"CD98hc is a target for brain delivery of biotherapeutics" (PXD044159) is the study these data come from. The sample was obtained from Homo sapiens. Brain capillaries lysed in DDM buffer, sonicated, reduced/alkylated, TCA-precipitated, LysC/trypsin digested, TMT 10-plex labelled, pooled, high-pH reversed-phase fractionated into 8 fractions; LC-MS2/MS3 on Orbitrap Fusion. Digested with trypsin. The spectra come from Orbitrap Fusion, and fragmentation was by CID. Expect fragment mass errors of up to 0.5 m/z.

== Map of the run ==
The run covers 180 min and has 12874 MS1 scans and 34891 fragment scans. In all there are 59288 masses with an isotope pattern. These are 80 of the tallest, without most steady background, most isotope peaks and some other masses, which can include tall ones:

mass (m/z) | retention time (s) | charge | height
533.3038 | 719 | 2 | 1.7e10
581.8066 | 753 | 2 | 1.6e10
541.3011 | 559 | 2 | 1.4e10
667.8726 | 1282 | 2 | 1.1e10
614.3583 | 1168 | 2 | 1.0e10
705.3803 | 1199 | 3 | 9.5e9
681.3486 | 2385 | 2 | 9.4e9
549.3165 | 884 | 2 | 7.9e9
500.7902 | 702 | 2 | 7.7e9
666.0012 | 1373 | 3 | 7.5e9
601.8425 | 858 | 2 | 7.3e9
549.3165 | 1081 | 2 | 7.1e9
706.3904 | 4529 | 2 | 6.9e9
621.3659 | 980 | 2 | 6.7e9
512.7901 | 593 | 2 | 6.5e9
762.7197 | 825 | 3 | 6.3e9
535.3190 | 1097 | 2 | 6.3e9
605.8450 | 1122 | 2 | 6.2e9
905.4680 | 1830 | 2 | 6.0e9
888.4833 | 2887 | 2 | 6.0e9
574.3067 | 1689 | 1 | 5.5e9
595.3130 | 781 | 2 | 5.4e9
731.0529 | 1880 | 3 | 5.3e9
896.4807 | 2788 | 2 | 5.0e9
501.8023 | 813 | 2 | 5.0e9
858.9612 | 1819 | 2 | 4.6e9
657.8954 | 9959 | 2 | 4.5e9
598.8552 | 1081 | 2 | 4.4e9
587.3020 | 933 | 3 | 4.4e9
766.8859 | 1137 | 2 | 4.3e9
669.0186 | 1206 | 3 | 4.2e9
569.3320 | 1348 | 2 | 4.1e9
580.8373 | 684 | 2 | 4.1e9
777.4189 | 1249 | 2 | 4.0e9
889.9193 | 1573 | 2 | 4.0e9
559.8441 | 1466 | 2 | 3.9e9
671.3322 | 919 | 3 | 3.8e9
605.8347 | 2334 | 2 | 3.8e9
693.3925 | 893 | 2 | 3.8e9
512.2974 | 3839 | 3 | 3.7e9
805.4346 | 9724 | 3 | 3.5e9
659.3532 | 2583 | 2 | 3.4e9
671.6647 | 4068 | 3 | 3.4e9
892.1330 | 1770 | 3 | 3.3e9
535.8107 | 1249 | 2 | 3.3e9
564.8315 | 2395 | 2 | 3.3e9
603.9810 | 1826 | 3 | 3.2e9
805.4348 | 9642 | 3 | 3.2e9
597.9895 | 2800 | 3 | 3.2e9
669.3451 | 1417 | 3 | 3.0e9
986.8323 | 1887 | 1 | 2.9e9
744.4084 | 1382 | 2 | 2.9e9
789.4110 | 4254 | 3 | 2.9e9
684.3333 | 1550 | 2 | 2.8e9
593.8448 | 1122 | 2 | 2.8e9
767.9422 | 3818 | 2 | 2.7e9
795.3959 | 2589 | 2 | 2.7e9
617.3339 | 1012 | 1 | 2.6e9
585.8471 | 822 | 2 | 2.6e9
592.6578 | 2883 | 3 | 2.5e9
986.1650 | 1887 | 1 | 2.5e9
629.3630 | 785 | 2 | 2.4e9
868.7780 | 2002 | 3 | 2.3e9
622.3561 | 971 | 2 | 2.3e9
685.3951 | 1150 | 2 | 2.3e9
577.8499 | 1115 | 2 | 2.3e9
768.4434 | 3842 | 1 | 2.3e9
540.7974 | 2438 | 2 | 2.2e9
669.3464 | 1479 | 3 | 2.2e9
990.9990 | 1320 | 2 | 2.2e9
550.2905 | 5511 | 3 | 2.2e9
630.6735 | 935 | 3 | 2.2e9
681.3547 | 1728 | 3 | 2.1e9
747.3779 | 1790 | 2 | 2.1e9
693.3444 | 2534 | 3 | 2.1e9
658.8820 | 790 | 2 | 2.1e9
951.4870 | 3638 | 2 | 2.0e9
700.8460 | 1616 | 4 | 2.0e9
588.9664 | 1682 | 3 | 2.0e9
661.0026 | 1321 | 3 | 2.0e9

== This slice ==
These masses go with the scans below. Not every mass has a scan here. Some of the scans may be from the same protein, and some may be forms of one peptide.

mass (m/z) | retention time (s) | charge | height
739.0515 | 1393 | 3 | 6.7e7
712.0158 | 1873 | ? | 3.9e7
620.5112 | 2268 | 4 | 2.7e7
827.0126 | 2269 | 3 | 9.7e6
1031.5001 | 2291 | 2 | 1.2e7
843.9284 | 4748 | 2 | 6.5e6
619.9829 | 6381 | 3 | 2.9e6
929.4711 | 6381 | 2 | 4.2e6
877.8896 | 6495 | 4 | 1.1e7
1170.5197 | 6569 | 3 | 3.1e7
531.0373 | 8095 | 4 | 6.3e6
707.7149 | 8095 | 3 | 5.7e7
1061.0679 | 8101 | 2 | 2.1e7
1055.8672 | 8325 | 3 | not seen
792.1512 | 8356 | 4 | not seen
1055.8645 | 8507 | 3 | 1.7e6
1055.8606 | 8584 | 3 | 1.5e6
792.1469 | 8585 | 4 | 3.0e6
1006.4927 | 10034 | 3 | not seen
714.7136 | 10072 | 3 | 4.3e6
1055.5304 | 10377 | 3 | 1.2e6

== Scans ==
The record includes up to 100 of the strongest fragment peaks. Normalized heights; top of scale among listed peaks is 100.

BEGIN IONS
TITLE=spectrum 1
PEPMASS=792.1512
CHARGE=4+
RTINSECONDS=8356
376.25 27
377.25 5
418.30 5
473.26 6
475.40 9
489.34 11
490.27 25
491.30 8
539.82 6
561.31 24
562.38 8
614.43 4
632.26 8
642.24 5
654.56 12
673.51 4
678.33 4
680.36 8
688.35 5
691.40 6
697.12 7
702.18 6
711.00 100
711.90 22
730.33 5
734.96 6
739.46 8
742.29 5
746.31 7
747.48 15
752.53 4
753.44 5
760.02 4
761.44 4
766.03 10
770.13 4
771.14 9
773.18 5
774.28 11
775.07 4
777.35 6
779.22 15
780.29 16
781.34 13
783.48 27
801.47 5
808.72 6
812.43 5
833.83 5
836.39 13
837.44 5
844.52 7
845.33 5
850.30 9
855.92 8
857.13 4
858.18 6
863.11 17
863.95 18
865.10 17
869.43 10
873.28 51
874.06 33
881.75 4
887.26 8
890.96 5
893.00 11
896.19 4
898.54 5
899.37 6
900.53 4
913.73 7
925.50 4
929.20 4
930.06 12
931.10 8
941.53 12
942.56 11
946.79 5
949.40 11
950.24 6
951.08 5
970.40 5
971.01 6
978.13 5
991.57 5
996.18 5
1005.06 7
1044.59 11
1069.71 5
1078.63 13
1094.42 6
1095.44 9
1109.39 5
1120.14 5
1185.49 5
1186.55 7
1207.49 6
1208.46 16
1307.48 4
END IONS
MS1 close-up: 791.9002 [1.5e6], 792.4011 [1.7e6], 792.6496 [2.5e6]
Annotated peaks: {"y1": 376.25, "y2": 490.27, "y3": 561.31, "y4": 632.26, "y5": 746.31, "y13^2+": 844.52, "y14^2+": 873.28, "b4": 680.36, "b6": 836.39, "b7": 949.40, "b7^2+": 475.40, "b11^2+": 711.00, "y2-NH3": 473.26, "y14-H2O^2+": 863.95, "y1 iso1": 377.25, "y2 iso1": 491.30, "y3 iso1": 562.38, "b6 iso1": 837.44, "b7 iso1": 950.24}
Best hit: (tmt)-GTYEVGLEDNIGSNTEVFTYNAANK(tmt) isolated at M+1 (0.30) / (tmt)-GTYEVGLEDNIGSN(deam)TEVFTYNAANK(tmt) (0.30) / (tmt)-GTYEVGLEDNIGSNTEVFTYN(deam)AANK(tmt) (0.20)
Source protein: Nidogen-2 (NID2, Q14112), if the peptide is right

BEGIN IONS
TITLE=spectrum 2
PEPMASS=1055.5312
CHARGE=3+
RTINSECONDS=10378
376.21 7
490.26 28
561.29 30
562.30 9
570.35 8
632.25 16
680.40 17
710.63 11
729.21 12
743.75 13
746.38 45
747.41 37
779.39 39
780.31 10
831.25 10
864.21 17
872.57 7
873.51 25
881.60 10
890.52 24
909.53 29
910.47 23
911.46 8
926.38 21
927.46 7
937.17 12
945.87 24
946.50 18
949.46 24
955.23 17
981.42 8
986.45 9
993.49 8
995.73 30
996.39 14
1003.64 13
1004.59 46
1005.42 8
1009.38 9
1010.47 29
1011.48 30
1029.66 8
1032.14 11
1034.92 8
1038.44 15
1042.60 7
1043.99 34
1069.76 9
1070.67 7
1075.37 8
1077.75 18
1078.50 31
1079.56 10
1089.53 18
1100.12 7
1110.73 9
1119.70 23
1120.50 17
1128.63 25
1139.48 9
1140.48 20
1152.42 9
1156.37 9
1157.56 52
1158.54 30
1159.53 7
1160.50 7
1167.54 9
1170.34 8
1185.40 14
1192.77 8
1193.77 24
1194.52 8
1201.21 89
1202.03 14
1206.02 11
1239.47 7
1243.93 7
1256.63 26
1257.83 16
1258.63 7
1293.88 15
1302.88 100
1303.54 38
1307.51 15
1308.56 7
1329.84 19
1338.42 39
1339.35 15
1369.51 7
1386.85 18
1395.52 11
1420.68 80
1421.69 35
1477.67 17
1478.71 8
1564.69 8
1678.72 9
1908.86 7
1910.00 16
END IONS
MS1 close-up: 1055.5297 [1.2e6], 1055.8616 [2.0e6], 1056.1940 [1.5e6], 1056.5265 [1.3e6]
Annotated peaks: {"y1": 376.21, "y2": 490.26, "y3": 561.29, "y4": 632.25, "y5": 746.38, "y6": 909.53, "y7": 1010.47, "y8": 1157.56, "y9": 1256.63, "y16^2+": 986.45, "y17^2+": 1043.99, "y20^2+": 1193.77, "b4": 680.40, "b5": 779.39, "b7": 949.46, "b8": 1078.50, "b11": 1420.68, "b12": 1477.67, "b13": 1564.69, "b14": 1678.72, "b15^2+": 890.52, "b16": 1908.86, "b16^2+": 955.23, "b17^2+": 1004.59, "b19^2+": 1128.63, "b22^2+": 1302.88, "b23^2+": 1338.42, "y7-NH3": 993.49, "y17-H2O^2+": 1034.92, "b15-H2O^2+": 881.60, "b16-H2O^2+": 945.87, "b17-H2O^2+": 995.73, "b19-H2O^2+": 1119.70, "b20-H2O^2+": 1201.21, "b10 or y22^2+": 1307.51, "y3 iso1": 562.30, "b5 iso1": 780.31, "b8 iso1": 1079.56, "y8 iso1": 1158.54, "b11 iso1": 1421.69, "b12 iso1": 1478.71}
Best hit: (tmt)-GTYEVGLEDNIGSNTEVFTYNAANK(tmt) (0.99)
Source protein: Nidogen-2 (NID2, Q14112)

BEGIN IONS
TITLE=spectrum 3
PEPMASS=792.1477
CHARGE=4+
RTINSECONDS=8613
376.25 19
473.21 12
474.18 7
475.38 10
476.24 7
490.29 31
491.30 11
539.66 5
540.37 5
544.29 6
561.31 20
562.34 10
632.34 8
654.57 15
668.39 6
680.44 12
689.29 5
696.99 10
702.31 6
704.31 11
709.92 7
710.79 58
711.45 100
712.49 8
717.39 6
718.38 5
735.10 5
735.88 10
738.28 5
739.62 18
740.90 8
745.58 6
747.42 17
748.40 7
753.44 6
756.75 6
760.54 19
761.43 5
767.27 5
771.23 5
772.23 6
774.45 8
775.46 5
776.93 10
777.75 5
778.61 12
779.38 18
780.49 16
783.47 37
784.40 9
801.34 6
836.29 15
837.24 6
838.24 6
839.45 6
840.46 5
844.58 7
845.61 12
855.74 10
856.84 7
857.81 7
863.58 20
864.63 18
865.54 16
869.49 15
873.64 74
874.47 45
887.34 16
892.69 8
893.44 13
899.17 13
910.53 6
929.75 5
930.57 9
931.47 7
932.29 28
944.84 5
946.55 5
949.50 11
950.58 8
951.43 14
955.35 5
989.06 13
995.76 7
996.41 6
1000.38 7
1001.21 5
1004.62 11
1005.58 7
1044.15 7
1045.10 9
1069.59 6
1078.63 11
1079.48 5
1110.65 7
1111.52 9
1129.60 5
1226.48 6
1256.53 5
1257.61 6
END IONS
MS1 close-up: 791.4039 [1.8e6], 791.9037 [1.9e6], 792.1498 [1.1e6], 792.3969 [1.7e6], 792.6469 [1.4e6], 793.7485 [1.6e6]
Against scan 2, the neutral mass is about 0.99 Da heavier. The peaks in common include that scan's b5, b7, b8, b17^2+, y1, y2, y3 and y4.
Annotated peaks: {"y1": 376.25, "y2": 490.29, "y3": 561.31, "y4": 632.34, "y5": 747.42, "y6": 910.53, "y9": 1257.61, "y12^2+": 801.34, "y14^2+": 873.64, "b4": 680.44, "b5": 779.38, "b7": 949.50, "b8": 1078.63, "b11^2+": 710.79, "b12^2+": 739.62, "b17^2+": 1004.62, "y3-NH3": 544.29, "y6-NH3": 893.44, "y2 iso1": 491.30, "y3 iso1": 562.34, "y5 iso1": 748.40, "b7 iso1": 950.58, "b8 iso1": 1079.48}
Best hit: (tmt)-GTYEVGLEDNIGSNTEVFTYN(deam)AANK(tmt) (0.90)
Source protein: Nidogen-2 (NID2, Q14112)

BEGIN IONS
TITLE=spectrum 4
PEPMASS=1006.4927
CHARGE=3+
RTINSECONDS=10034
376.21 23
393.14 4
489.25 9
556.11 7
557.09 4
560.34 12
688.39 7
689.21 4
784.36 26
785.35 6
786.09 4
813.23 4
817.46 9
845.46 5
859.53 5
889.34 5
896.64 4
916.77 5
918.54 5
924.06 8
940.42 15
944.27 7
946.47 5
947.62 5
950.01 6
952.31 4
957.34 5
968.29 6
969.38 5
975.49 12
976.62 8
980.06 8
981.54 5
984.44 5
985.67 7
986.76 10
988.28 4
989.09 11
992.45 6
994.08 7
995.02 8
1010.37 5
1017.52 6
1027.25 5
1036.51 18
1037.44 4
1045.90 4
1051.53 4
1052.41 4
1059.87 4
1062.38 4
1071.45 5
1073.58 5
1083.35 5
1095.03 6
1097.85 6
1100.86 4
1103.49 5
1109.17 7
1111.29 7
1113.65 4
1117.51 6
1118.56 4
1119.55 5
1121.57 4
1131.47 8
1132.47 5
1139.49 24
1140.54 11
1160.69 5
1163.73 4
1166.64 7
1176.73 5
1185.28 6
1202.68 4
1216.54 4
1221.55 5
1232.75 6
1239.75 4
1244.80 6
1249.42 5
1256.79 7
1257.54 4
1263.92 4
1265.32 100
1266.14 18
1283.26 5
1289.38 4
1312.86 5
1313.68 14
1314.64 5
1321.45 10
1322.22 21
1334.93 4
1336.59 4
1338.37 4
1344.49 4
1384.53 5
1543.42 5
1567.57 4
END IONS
Annotated peaks: {"y1": 376.21, "y2": 489.25, "y3": 560.34, "y4": 688.39, "y5": 817.46, "y6": 946.47, "y7": 1017.52, "y8": 1131.47, "y14^2+": 940.42, "y17^2+": 1117.51, "b1": 393.14, "b4": 784.36, "b6": 1010.37, "b7": 1139.49, "b15^2+": 1036.51, "b19^2+": 1265.32, "b20^2+": 1321.45, "y4 iso1": 689.21, "b4 iso1": 785.35, "y8 iso1": 1132.47, "b7 iso1": 1140.54}
Best hit: (tmt)-YYPMPEEPFC(cam)TELNAEEQALK(tmt) (0.99)
Source protein: Cytochrome c oxidase subunit 4 isoform 2, mitochondrial (COX4I2, Q96KJ9)

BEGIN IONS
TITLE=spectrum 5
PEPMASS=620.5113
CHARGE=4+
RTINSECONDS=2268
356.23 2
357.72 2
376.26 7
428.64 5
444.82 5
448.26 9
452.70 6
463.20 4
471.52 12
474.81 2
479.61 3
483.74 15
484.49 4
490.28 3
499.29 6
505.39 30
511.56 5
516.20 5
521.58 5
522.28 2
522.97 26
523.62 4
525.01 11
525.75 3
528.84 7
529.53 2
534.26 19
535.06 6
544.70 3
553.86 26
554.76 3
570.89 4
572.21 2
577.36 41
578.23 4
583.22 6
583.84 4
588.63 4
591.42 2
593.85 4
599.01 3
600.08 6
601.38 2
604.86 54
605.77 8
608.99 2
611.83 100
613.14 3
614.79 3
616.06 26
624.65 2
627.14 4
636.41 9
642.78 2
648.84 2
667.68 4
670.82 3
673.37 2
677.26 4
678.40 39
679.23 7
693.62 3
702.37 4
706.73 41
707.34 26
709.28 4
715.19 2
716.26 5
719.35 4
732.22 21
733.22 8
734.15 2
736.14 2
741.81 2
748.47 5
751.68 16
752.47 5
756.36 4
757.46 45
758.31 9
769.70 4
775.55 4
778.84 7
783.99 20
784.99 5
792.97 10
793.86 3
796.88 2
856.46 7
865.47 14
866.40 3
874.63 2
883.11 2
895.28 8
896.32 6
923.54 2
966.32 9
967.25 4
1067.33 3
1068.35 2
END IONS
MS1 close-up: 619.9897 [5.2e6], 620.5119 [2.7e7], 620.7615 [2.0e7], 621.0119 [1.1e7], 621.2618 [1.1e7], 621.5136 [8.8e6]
Annotated peaks: {"y2": 463.20, "y3": 591.42, "y7^2+": 604.86, "y8^2+": 678.40, "y9^2+": 706.73, "y9^3+": 471.52, "y10^2+": 757.46, "y10^3+": 505.39, "y11^2+": 792.97, "b4": 516.20, "b6": 732.22, "b7": 895.28, "b7^2+": 448.26, "b8": 966.32, "b8^2+": 483.74, "b9": 1067.33, "b9^2+": 534.26, "b11^2+": 636.41, "y11-H2O^2+": 783.99, "b10-H2O^2+": 553.86, "y6^2+ or b9-H2O^2+": 525.01, "b14^3+ or y12-H2O^3+": 577.36, "b6 iso1": 733.22, "b7 iso1": 896.32, "b8 iso1": 967.25, "b9 iso1": 1068.35}
Best hit: HAFC(cam)TDYATGFC(cam)C(cam)HC(cam)QSK(tmt) (0.99)
Source protein: Nidogen-2 (NID2, Q14112)

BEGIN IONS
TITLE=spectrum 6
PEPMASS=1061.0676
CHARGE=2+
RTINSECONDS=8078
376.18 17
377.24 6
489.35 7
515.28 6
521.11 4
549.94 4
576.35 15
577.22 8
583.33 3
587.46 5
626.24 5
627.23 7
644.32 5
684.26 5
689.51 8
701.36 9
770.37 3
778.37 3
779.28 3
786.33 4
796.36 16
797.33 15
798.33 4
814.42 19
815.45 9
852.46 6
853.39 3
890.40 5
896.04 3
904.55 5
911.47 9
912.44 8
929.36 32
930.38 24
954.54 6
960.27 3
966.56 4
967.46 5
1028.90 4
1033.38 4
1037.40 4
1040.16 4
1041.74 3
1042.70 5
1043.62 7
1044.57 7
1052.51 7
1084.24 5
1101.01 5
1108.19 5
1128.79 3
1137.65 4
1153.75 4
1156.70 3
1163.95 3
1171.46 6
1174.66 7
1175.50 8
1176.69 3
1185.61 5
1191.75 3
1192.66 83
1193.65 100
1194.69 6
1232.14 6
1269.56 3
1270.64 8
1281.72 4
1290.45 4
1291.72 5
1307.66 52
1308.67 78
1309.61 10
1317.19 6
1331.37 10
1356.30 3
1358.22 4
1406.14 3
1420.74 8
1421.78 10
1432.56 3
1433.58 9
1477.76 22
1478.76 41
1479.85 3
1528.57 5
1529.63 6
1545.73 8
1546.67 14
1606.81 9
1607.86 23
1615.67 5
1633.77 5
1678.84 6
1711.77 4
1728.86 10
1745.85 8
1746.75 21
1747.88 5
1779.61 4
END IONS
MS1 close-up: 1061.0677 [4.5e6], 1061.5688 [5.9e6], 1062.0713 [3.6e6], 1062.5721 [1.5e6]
Annotated peaks: {"y1": 376.18, "y2": 489.35, "y3": 576.35, "y4": 689.51, "y5": 852.46, "y6": 966.56, "y8": 1192.66, "y9": 1307.66, "y10": 1420.74, "y11": 1477.76, "y12": 1606.81, "b5": 515.28, "b6": 644.32, "b7": 701.36, "b8": 814.42, "b9": 929.36, "b12": 1269.56, "b13": 1432.56, "b14": 1545.73, "b16": 1745.85, "y8-H2O": 1174.66, "b6-H2O": 626.24, "b6-NH3": 627.23, "b7-NH3": 684.26, "b8-H2O": 796.36, "b9-H2O": 911.47, "b15-NH3": 1615.67, "b16-NH3": 1728.86, "y1 iso1": 377.24, "b8 iso1": 815.45, "y5 iso1": 853.39, "b9 iso1": 930.38}
Best hit: ITQTAEGLDPENYLSIK(tmt) (0.99)
Source protein: Nidogen-2 (NID2, Q14112)

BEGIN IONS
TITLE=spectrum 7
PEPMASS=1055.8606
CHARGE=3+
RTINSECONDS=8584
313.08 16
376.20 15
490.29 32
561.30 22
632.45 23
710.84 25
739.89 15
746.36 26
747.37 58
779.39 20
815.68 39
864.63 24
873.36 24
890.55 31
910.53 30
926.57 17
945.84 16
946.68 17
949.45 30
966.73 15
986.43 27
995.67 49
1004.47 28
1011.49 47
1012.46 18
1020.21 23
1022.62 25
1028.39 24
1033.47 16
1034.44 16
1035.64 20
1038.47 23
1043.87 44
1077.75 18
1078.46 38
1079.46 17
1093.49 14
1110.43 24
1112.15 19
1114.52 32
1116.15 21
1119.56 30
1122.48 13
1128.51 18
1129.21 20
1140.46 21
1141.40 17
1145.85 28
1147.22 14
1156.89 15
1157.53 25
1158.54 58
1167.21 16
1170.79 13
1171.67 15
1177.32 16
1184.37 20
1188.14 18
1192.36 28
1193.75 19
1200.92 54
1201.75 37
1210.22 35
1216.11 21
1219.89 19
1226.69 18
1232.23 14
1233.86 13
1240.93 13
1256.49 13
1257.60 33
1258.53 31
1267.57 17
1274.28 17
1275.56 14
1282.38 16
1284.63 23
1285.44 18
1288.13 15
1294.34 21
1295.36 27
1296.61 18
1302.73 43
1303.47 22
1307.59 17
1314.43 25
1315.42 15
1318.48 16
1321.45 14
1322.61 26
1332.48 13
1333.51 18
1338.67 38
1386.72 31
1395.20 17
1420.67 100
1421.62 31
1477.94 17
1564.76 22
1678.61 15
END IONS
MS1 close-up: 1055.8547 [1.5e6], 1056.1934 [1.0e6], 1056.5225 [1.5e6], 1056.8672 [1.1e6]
The same neutral mass as scan 3, at another charge and at about the same time. The peaks in common include that scan's y1, y2, y3, y4, y5, y6, y9 and y14^2+.
Annotated peaks: {"y1": 376.20, "y2": 490.29, "y3": 561.30, "y4": 632.45, "y5": 747.37, "y6": 910.53, "y7": 1011.49, "y8": 1158.54, "y9": 1257.60, "y10": 1386.72, "y14^2+": 873.36, "b5": 779.39, "b7": 949.45, "b10": 1307.59, "b11": 1420.67, "b13": 1564.76, "b15^2+": 890.55, "b17^2+": 1004.47, "b19^2+": 1128.51, "b20^2+": 1210.22, "b21^2+": 1267.57, "b23^2+": 1338.67, "b17-H2O^2+": 995.67, "b19-H2O^2+": 1119.56, "b8 or b18^2+": 1078.46, "y7 iso1": 1012.46, "y9 iso1": 1258.53, "b11 iso1": 1421.62}
Best hit: (tmt)-GTYEVGLEDNIGSNTEVFTYN(deam)AANK(tmt) (0.98)
Source protein: Nidogen-2 (NID2, Q14112)

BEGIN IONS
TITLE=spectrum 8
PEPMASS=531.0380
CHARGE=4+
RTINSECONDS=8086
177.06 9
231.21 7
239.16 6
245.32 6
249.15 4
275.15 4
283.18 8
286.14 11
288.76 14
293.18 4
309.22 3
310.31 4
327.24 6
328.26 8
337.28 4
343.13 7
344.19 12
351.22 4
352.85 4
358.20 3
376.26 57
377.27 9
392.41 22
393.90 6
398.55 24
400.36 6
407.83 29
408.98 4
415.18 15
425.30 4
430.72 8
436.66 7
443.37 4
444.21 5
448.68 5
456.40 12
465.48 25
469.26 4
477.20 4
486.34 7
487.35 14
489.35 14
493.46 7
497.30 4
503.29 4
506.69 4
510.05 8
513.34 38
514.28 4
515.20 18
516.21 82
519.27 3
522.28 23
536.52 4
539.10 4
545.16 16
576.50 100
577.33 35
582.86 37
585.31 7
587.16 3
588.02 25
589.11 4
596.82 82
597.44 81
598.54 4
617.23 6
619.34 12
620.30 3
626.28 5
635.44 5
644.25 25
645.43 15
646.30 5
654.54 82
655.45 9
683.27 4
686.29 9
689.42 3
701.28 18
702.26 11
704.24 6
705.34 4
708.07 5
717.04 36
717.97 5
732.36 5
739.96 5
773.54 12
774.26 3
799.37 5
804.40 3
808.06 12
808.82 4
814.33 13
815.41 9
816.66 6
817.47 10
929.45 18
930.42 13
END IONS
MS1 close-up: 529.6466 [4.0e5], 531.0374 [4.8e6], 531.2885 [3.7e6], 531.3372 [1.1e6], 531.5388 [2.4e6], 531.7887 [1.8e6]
The same neutral mass as scan 6, at another charge and at about the same time. Shared peaks include that scan's b6, b7, b8, b9, y1, y2, y3 and y4.
Annotated peaks: {"y1": 376.26, "y2": 489.35, "y3": 576.50, "y3^2+": 288.76, "y4": 689.42, "y8^2+": 596.82, "y9^2+": 654.54, "b3": 343.13, "b4": 444.21, "b5": 515.20, "b6": 644.25, "b7": 701.28, "b8": 814.33, "b8^2+": 407.83, "b9": 929.45, "b9^2+": 465.48, "b13^2+": 717.04, "b14^2+": 773.54, "y1-H2O": 358.20, "b7-H2O": 683.27, "b9-H2O^2+": 456.40, "b15-H2O^2+": 808.06, "y1 iso1": 377.27, "y3 iso1": 577.33, "b9 iso1": 930.42}
Best hit: ITQTAEGLDPENYLSIK(tmt) (0.99)
Source protein: Nidogen-2 (NID2, Q14112)

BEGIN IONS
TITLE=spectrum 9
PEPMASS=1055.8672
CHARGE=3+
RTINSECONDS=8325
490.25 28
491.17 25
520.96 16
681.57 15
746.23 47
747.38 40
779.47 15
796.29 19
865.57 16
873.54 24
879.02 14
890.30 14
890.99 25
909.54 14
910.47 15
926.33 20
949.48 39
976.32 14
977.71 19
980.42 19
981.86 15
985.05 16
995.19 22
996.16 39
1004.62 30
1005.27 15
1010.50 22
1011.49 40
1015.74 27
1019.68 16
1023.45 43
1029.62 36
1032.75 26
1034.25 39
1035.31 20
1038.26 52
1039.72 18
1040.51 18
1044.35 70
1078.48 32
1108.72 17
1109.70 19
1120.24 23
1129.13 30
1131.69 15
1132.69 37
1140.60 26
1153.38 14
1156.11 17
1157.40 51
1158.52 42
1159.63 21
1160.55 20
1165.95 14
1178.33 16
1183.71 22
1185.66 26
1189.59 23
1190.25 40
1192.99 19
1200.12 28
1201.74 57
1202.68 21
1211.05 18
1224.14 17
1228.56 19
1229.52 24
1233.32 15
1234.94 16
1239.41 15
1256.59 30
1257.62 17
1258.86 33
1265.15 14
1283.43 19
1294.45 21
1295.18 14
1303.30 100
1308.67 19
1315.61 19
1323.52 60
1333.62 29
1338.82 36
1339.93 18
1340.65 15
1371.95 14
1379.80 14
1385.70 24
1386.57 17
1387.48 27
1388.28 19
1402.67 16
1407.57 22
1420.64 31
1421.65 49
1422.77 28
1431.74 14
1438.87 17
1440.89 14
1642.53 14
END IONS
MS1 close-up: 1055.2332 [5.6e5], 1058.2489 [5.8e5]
Annotated peaks: {"y2": 490.25, "y5": 747.38, "y6": 910.47, "y7": 1011.49, "y8": 1158.52, "y9": 1257.62, "y14^2+": 873.54, "y17^2+": 1044.35, "b7": 949.48, "b8": 1078.48, "b11": 1420.64, "b15^2+": 890.30, "b17^2+": 1004.62, "b22^2+": 1303.30, "b23^2+": 1338.82, "b11-H2O": 1402.67, "y8 iso1": 1159.63}
Best hit: (tmt)-GTYEVGLEDNIGSNTEVFTYN(deam)AANK(tmt) (0.35) / (tmt)-GTYEVGLEDN(deam)IGSNTEVFTYNAANK(tmt) (0.30) / (tmt)-GTYEVGLEDNIGSN(deam)TEVFTYNAANK(tmt) (0.10)
Source protein: Nidogen-2 (NID2, Q14112), if the peptide is right

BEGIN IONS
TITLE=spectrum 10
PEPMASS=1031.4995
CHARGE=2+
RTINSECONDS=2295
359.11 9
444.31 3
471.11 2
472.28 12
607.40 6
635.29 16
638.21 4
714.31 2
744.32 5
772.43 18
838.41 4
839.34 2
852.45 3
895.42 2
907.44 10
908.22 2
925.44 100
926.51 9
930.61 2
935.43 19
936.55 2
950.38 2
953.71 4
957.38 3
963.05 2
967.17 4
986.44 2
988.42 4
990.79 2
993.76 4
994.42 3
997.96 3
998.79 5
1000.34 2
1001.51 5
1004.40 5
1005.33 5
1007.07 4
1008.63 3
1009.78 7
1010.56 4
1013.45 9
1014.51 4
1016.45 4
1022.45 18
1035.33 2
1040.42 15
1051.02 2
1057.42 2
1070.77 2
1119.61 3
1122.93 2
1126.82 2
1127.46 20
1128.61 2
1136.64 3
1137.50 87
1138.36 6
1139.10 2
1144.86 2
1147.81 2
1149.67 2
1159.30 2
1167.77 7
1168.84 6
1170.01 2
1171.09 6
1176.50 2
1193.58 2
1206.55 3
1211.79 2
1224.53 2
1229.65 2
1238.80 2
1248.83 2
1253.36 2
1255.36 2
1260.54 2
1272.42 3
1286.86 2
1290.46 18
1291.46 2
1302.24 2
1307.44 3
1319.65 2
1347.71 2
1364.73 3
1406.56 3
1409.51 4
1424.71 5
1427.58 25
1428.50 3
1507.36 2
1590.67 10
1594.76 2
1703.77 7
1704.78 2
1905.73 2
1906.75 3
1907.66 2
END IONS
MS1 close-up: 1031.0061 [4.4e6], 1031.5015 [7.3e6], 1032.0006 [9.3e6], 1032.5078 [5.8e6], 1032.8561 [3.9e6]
Annotated peaks: {"y6": 638.21, "y8": 838.41, "y9": 925.44, "y10": 1040.42, "y11": 1127.46, "y12": 1290.46, "y13": 1427.58, "y14": 1590.67, "y15": 1703.77, "y15^2+": 852.45, "b1": 359.11, "b2": 472.28, "b3": 635.29, "b4": 772.43, "b5": 935.43, "b7": 1137.50, "b8": 1224.53, "b10": 1424.71, "y13-H2O": 1409.51, "b6-H2O": 1004.40, "b7-H2O": 1119.61, "b8-H2O": 1206.55, "b10-H2O": 1406.56, "a2": 444.31, "a3": 607.40, "a4": 744.32, "a6": 994.42, "a5 or y9-H2O": 907.44, "y8 iso1": 839.34, "y9 iso1": 926.51, "b5 iso1": 936.55, "y11 iso1": 1128.61, "b7 iso1": 1138.36, "y12 iso1": 1291.46, "y13 iso1": 1428.50, "y15 iso1": 1704.78}
Best hit: (tmt)-ELYHYSDSTVTSTSSR (0.99)
Source protein: Nidogen-2 (NID2, Q14112)

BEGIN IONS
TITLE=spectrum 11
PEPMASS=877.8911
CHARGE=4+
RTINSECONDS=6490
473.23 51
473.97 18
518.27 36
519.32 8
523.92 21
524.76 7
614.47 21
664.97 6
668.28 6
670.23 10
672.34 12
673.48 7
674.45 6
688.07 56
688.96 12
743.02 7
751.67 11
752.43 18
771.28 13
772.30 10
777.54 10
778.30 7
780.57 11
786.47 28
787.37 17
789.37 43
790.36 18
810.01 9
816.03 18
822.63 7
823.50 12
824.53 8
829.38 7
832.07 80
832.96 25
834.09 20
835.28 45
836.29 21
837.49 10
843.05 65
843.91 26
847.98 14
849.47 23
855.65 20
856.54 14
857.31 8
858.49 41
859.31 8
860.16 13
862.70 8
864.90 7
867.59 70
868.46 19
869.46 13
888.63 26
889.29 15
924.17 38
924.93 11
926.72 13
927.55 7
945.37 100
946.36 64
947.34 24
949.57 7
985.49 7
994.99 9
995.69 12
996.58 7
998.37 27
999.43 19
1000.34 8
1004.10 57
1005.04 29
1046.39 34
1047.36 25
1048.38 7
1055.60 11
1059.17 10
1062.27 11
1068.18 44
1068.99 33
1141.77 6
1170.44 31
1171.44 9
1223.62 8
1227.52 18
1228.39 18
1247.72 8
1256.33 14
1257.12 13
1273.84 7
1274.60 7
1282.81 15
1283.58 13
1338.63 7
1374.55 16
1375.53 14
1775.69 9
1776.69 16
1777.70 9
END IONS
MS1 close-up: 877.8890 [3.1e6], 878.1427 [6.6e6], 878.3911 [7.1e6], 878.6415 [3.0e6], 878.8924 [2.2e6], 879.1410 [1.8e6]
Annotated peaks: {"y7": 945.37, "y7^2+": 473.23, "y8": 1046.39, "y8^2+": 523.92, "y15^2+": 867.59, "y16^2+": 924.17, "y17^2+": 1004.10, "y18^2+": 1068.18, "y19^2+": 1141.77, "y22^2+": 1256.33, "b2": 518.27, "b4": 672.34, "b5": 835.28, "b6": 998.37, "b8": 1170.44, "b10": 1374.55, "b13": 1775.69, "b21^2+": 1282.81, "y5-H2O": 670.23, "y15-H2O^2+": 858.49, "b15-H2O^2+": 985.49, "b9 or y21^2+": 1227.52, "b2 iso1": 519.32, "b5 iso1": 836.29, "y7 iso1": 946.36, "b6 iso1": 999.43, "y8 iso1": 1047.36, "b8 iso1": 1171.44, "b10 iso1": 1375.53}
Best hit: (tmt)-C(cam)QPGYYGDGFQC(cam)IPDSTSSLTPC(cam)EQQQR (0.99)
Source protein: Nidogen-2 (NID2, Q14112)

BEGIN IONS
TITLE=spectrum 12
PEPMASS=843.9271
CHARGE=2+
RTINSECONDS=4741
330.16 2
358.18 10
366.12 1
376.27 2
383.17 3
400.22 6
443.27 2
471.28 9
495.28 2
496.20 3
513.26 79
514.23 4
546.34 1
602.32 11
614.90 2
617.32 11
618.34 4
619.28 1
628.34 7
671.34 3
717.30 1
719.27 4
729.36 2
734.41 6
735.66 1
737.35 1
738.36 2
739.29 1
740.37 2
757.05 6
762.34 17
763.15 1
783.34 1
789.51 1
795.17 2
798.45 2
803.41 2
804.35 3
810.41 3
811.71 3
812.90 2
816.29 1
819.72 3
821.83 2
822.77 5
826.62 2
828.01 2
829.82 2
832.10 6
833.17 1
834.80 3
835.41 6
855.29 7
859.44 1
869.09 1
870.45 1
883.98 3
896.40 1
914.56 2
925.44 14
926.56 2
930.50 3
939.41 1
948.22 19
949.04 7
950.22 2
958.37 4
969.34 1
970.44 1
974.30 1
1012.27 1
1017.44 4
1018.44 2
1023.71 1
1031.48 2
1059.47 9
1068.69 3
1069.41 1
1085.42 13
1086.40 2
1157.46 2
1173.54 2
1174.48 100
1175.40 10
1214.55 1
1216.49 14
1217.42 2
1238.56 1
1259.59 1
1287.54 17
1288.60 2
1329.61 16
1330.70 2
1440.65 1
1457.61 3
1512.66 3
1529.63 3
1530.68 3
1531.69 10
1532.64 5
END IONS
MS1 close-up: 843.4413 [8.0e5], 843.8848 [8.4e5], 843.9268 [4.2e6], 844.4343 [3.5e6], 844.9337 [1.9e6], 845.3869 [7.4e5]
Annotated peaks: {"y3": 400.22, "y4": 513.26, "y5": 628.34, "y8": 925.44, "y9": 1085.42, "y10": 1216.49, "y11": 1329.61, "b1": 358.18, "b2": 471.28, "b3": 602.32, "b4": 762.34, "b6": 930.50, "b7": 1059.47, "b8": 1174.48, "b9": 1287.54, "b11": 1512.66, "y3-NH3": 383.17, "y4-NH3": 496.20, "y6-NH3": 740.37, "y7-H2O": 810.41, "a1": 330.16, "a2": 443.27, "a4": 734.41, "a7": 1031.48, "y4 iso1": 514.23, "b4 iso1": 763.15, "y8 iso1": 926.56, "y9 iso1": 1086.40, "b8 iso1": 1175.40, "y10 iso1": 1217.42, "b9 iso1": 1288.60, "y11 iso1": 1330.70}
Best hit: (tmt)-QLMC(cam)PAEDLPQR (0.99)
Source protein: Sodium- and chloride-dependent GABA transporter 2 (SLC6A13, Q9NSD5)

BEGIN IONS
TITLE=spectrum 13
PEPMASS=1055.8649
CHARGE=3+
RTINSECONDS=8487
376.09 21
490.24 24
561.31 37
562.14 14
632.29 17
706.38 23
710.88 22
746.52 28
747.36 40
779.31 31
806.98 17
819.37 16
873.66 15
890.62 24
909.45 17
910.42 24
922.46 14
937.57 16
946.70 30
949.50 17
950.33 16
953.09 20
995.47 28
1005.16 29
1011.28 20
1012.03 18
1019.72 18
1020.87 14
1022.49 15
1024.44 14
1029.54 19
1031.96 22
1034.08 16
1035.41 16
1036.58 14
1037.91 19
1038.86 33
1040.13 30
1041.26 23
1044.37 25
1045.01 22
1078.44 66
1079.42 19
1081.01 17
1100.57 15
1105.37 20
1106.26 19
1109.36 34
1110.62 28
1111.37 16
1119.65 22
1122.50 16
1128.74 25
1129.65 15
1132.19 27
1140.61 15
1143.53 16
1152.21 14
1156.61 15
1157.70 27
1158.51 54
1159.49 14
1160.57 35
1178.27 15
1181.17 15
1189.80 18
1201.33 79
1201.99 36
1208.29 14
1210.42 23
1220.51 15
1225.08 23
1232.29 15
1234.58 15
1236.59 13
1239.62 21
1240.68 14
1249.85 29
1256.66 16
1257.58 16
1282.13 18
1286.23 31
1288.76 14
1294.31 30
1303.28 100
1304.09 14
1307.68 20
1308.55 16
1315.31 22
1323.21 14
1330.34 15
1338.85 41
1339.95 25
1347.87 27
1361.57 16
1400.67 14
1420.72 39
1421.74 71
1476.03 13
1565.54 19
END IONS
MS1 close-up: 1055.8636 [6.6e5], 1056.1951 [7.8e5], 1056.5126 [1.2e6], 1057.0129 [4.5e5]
Same neutral mass as scan 3, at another charge, but 2 min earlier. The peaks in common include that scan's y1, y2, y3, y4, y5, y6, y9 and y14^2+.
Annotated peaks: {"y1": 376.09, "y2": 490.24, "y3": 561.31, "y4": 632.29, "y5": 747.36, "y6": 910.42, "y8": 1158.51, "y9": 1257.58, "y14^2+": 873.66, "y17^2+": 1044.37, "y18^2+": 1109.36, "b5": 779.31, "b7": 949.50, "b11": 1420.72, "b15^2+": 890.62, "b19^2+": 1128.74, "b22^2+": 1303.28, "b23^2+": 1338.85, "y9-H2O": 1239.62, "b19-H2O^2+": 1119.65, "b8 or b18^2+": 1078.44, "y3 iso1": 562.14, "y8 iso1": 1159.49, "y9-H2O iso1": 1240.68}
Best hit: (tmt)-GTYEVGLEDNIGSNTEVFTYN(deam)AANK(tmt) (0.85) / (tmt)-GTYEVGLEDNIGSN(deam)TEVFTYNAANK(tmt) (0.05)
Source protein: Nidogen-2 (NID2, Q14112)

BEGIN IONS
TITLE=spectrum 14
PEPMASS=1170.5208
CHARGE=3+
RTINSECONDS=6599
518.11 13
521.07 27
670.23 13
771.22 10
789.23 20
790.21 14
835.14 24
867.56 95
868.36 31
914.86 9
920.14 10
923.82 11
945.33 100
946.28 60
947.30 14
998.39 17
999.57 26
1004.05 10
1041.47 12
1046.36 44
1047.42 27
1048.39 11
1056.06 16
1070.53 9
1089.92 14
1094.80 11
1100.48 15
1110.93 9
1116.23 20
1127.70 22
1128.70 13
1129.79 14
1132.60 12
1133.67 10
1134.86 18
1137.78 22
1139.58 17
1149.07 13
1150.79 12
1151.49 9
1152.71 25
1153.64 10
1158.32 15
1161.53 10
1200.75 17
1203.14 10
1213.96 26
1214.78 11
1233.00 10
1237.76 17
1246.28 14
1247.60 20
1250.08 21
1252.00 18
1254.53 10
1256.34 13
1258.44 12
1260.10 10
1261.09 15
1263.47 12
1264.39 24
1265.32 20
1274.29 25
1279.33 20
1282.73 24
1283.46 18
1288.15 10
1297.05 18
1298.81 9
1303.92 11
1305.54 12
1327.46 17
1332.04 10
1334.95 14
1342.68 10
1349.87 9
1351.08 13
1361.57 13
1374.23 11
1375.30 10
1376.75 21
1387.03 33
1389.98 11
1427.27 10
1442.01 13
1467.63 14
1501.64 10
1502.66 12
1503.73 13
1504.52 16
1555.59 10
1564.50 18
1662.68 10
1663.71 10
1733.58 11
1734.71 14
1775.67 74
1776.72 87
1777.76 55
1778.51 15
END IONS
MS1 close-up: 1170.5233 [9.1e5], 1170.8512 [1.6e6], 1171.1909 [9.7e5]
Annotated peaks: {"y7": 945.33, "y8": 1046.36, "y15": 1733.58, "y15^2+": 867.56, "y16^2+": 923.82, "y17^2+": 1004.05, "b2": 518.11, "b6": 998.39, "b11": 1502.66, "b12": 1662.68, "b13": 1775.67, "b21^2+": 1282.73, "y5-H2O": 670.23, "y7 iso1": 946.28, "y8 iso1": 1047.42, "b12 iso1": 1663.71, "y15 iso1": 1734.71, "b13 iso1": 1776.72}
Best hit: (tmt)-C(cam)QPGYYGDGFQC(cam)IPDSTSSLTPC(cam)EQQQR isolated at M+1 (0.75)
Source protein: Nidogen-2 (NID2, Q14112), if the peptide is right

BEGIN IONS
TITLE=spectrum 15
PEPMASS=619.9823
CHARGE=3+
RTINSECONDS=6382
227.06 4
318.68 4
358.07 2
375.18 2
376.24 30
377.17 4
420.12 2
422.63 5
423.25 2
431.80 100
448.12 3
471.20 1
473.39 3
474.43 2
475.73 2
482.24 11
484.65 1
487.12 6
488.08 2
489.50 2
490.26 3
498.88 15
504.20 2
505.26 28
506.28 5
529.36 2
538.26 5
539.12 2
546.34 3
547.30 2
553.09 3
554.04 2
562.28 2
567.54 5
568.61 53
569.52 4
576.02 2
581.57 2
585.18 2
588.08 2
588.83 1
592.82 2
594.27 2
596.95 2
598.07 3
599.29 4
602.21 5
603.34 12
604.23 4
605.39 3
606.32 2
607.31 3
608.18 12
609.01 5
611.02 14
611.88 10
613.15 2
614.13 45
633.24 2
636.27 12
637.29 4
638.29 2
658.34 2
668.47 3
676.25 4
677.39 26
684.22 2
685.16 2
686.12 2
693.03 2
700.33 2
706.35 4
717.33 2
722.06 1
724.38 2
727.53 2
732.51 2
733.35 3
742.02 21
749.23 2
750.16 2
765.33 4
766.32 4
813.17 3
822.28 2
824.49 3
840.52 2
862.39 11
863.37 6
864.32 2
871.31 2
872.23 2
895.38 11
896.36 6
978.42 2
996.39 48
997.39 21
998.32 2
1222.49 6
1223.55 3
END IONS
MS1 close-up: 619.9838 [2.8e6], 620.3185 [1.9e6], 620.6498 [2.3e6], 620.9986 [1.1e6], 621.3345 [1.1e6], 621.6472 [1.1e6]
Annotated peaks: {"y1": 376.24, "y2": 505.26, "y3": 636.27, "y4": 765.33, "y5": 862.39, "y5^2+": 431.80, "y6^2+": 482.24, "b3": 603.34, "b5": 895.38, "b5^2+": 448.12, "b6": 996.39, "b6^2+": 498.88, "b8": 1222.49, "b9^2+": 677.39, "b10^2+": 742.02, "b6-H2O": 978.42, "p-H2O^3+": 614.13, "y1 iso1": 377.17, "y2 iso1": 506.28, "b3 iso1": 604.23, "y3 iso1": 637.29, "y5 iso1": 863.37, "b5 iso1": 896.36, "b6 iso1": 997.39, "b8 iso1": 1223.55}
Best hit: (tmt)-PFEYETPEMEK(tmt) (0.99)
Source protein: Gamma-interferon-inducible protein 16 (IFI16, Q16666)

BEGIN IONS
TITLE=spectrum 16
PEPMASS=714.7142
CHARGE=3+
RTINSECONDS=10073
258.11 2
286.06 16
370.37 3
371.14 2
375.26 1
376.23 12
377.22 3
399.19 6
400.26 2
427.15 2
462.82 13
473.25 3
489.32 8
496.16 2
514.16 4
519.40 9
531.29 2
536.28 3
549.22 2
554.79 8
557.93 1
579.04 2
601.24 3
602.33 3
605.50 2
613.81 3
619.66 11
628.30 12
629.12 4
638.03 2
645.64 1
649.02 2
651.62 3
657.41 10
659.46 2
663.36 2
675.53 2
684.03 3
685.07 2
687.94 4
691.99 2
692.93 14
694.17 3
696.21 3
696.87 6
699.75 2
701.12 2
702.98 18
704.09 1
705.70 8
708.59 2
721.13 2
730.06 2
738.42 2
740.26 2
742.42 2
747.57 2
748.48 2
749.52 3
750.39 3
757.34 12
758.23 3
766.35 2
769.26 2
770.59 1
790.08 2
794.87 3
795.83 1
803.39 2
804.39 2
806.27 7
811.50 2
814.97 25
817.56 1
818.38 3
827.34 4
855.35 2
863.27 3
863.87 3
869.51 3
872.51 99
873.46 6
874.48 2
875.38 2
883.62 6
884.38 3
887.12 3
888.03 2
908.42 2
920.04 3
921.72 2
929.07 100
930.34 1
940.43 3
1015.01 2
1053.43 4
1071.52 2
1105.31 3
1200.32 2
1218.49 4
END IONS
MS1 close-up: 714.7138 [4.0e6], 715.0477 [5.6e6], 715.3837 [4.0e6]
Annotated peaks: {"y1": 376.23, "y2": 489.32, "y3": 602.33, "y6^2+": 462.82, "y7^2+": 519.40, "y8^2+": 554.79, "y9^2+": 628.30, "y10^2+": 692.93, "y11^2+": 757.34, "y12^2+": 814.97, "y13^2+": 872.51, "y14^2+": 929.07, "y15^3+": 657.41, "b3": 286.06, "b4": 399.19, "b5": 514.16, "b11": 1218.49, "b15^2+": 827.34, "b7-H2O": 740.26, "a3": 258.11, "y1 iso1": 377.22, "b4 iso1": 400.26}
Best hit: DGLLDDEEFALANHLIK(tmt) (0.99)
Source protein: EH domain-containing protein 1 (EHD1, Q9H4M9)

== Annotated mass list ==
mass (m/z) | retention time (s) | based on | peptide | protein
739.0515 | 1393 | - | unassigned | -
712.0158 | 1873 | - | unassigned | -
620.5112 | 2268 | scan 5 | HAFC(cam)TDYATGFC(cam)C(cam)HC(cam)QSK(tmt) | NID2
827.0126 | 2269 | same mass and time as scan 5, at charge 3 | HAFC(cam)TDYATGFC(cam)C(cam)HC(cam)QSK(tmt) | NID2
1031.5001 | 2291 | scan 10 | (tmt)-ELYHYSDSTVTSTSSR | NID2
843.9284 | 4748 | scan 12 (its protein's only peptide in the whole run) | (tmt)-QLMC(cam)PAEDLPQR | SLC6A13 (rests on one peptide)
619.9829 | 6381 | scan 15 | (tmt)-PFEYETPEMEK(tmt) | IFI16
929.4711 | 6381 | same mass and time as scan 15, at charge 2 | (tmt)-PFEYETPEMEK(tmt) | IFI16
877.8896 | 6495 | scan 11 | (tmt)-C(cam)QPGYYGDGFQC(cam)IPDSTSSLTPC(cam)EQQQR | NID2
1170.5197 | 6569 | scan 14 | (tmt)-C(cam)QPGYYGDGFQC(cam)IPDSTSSLTPC(cam)EQQQR isolated at M+1 (uncertain) | NID2, if the peptide is right
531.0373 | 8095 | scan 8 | ITQTAEGLDPENYLSIK(tmt) | NID2
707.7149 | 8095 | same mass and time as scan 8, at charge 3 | ITQTAEGLDPENYLSIK(tmt) | NID2
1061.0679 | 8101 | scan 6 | ITQTAEGLDPENYLSIK(tmt) | NID2
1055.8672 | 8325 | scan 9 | (tmt)-GTYEVGLEDNIGSNTEVFTYN(deam)AANK(tmt) (only a guess) | NID2, if the peptide is right
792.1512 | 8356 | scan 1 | (tmt)-GTYEVGLEDNIGSNTEVFTYNAANK(tmt) isolated at M+1 (only a guess) | NID2, if the peptide is right
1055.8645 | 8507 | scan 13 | (tmt)-GTYEVGLEDNIGSNTEVFTYN(deam)AANK(tmt) (site uncertain) | NID2
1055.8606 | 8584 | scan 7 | (tmt)-GTYEVGLEDNIGSNTEVFTYN(deam)AANK(tmt) | NID2
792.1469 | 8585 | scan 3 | (tmt)-GTYEVGLEDNIGSNTEVFTYN(deam)AANK(tmt) | NID2
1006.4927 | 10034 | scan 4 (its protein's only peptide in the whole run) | (tmt)-YYPMPEEPFC(cam)TELNAEEQALK(tmt) | COX4I2 (rests on one peptide)
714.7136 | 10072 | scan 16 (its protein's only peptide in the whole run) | DGLLDDEEFALANHLIK(tmt) | EHD1 (rests on one peptide)
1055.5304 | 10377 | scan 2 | (tmt)-GTYEVGLEDNIGSNTEVFTYNAANK(tmt) | NID2

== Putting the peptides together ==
- Scans 2, 3, 5, 6, 7, 8, 10, 11 and 13: 5 peptides of Nidogen-2 (NID2, Q14112). These scans cover residues 461-485, 498-515, 629-645, 668-683 and 918-945 of its 1375 residues. Scans 1, 9 and 14 may belong here too.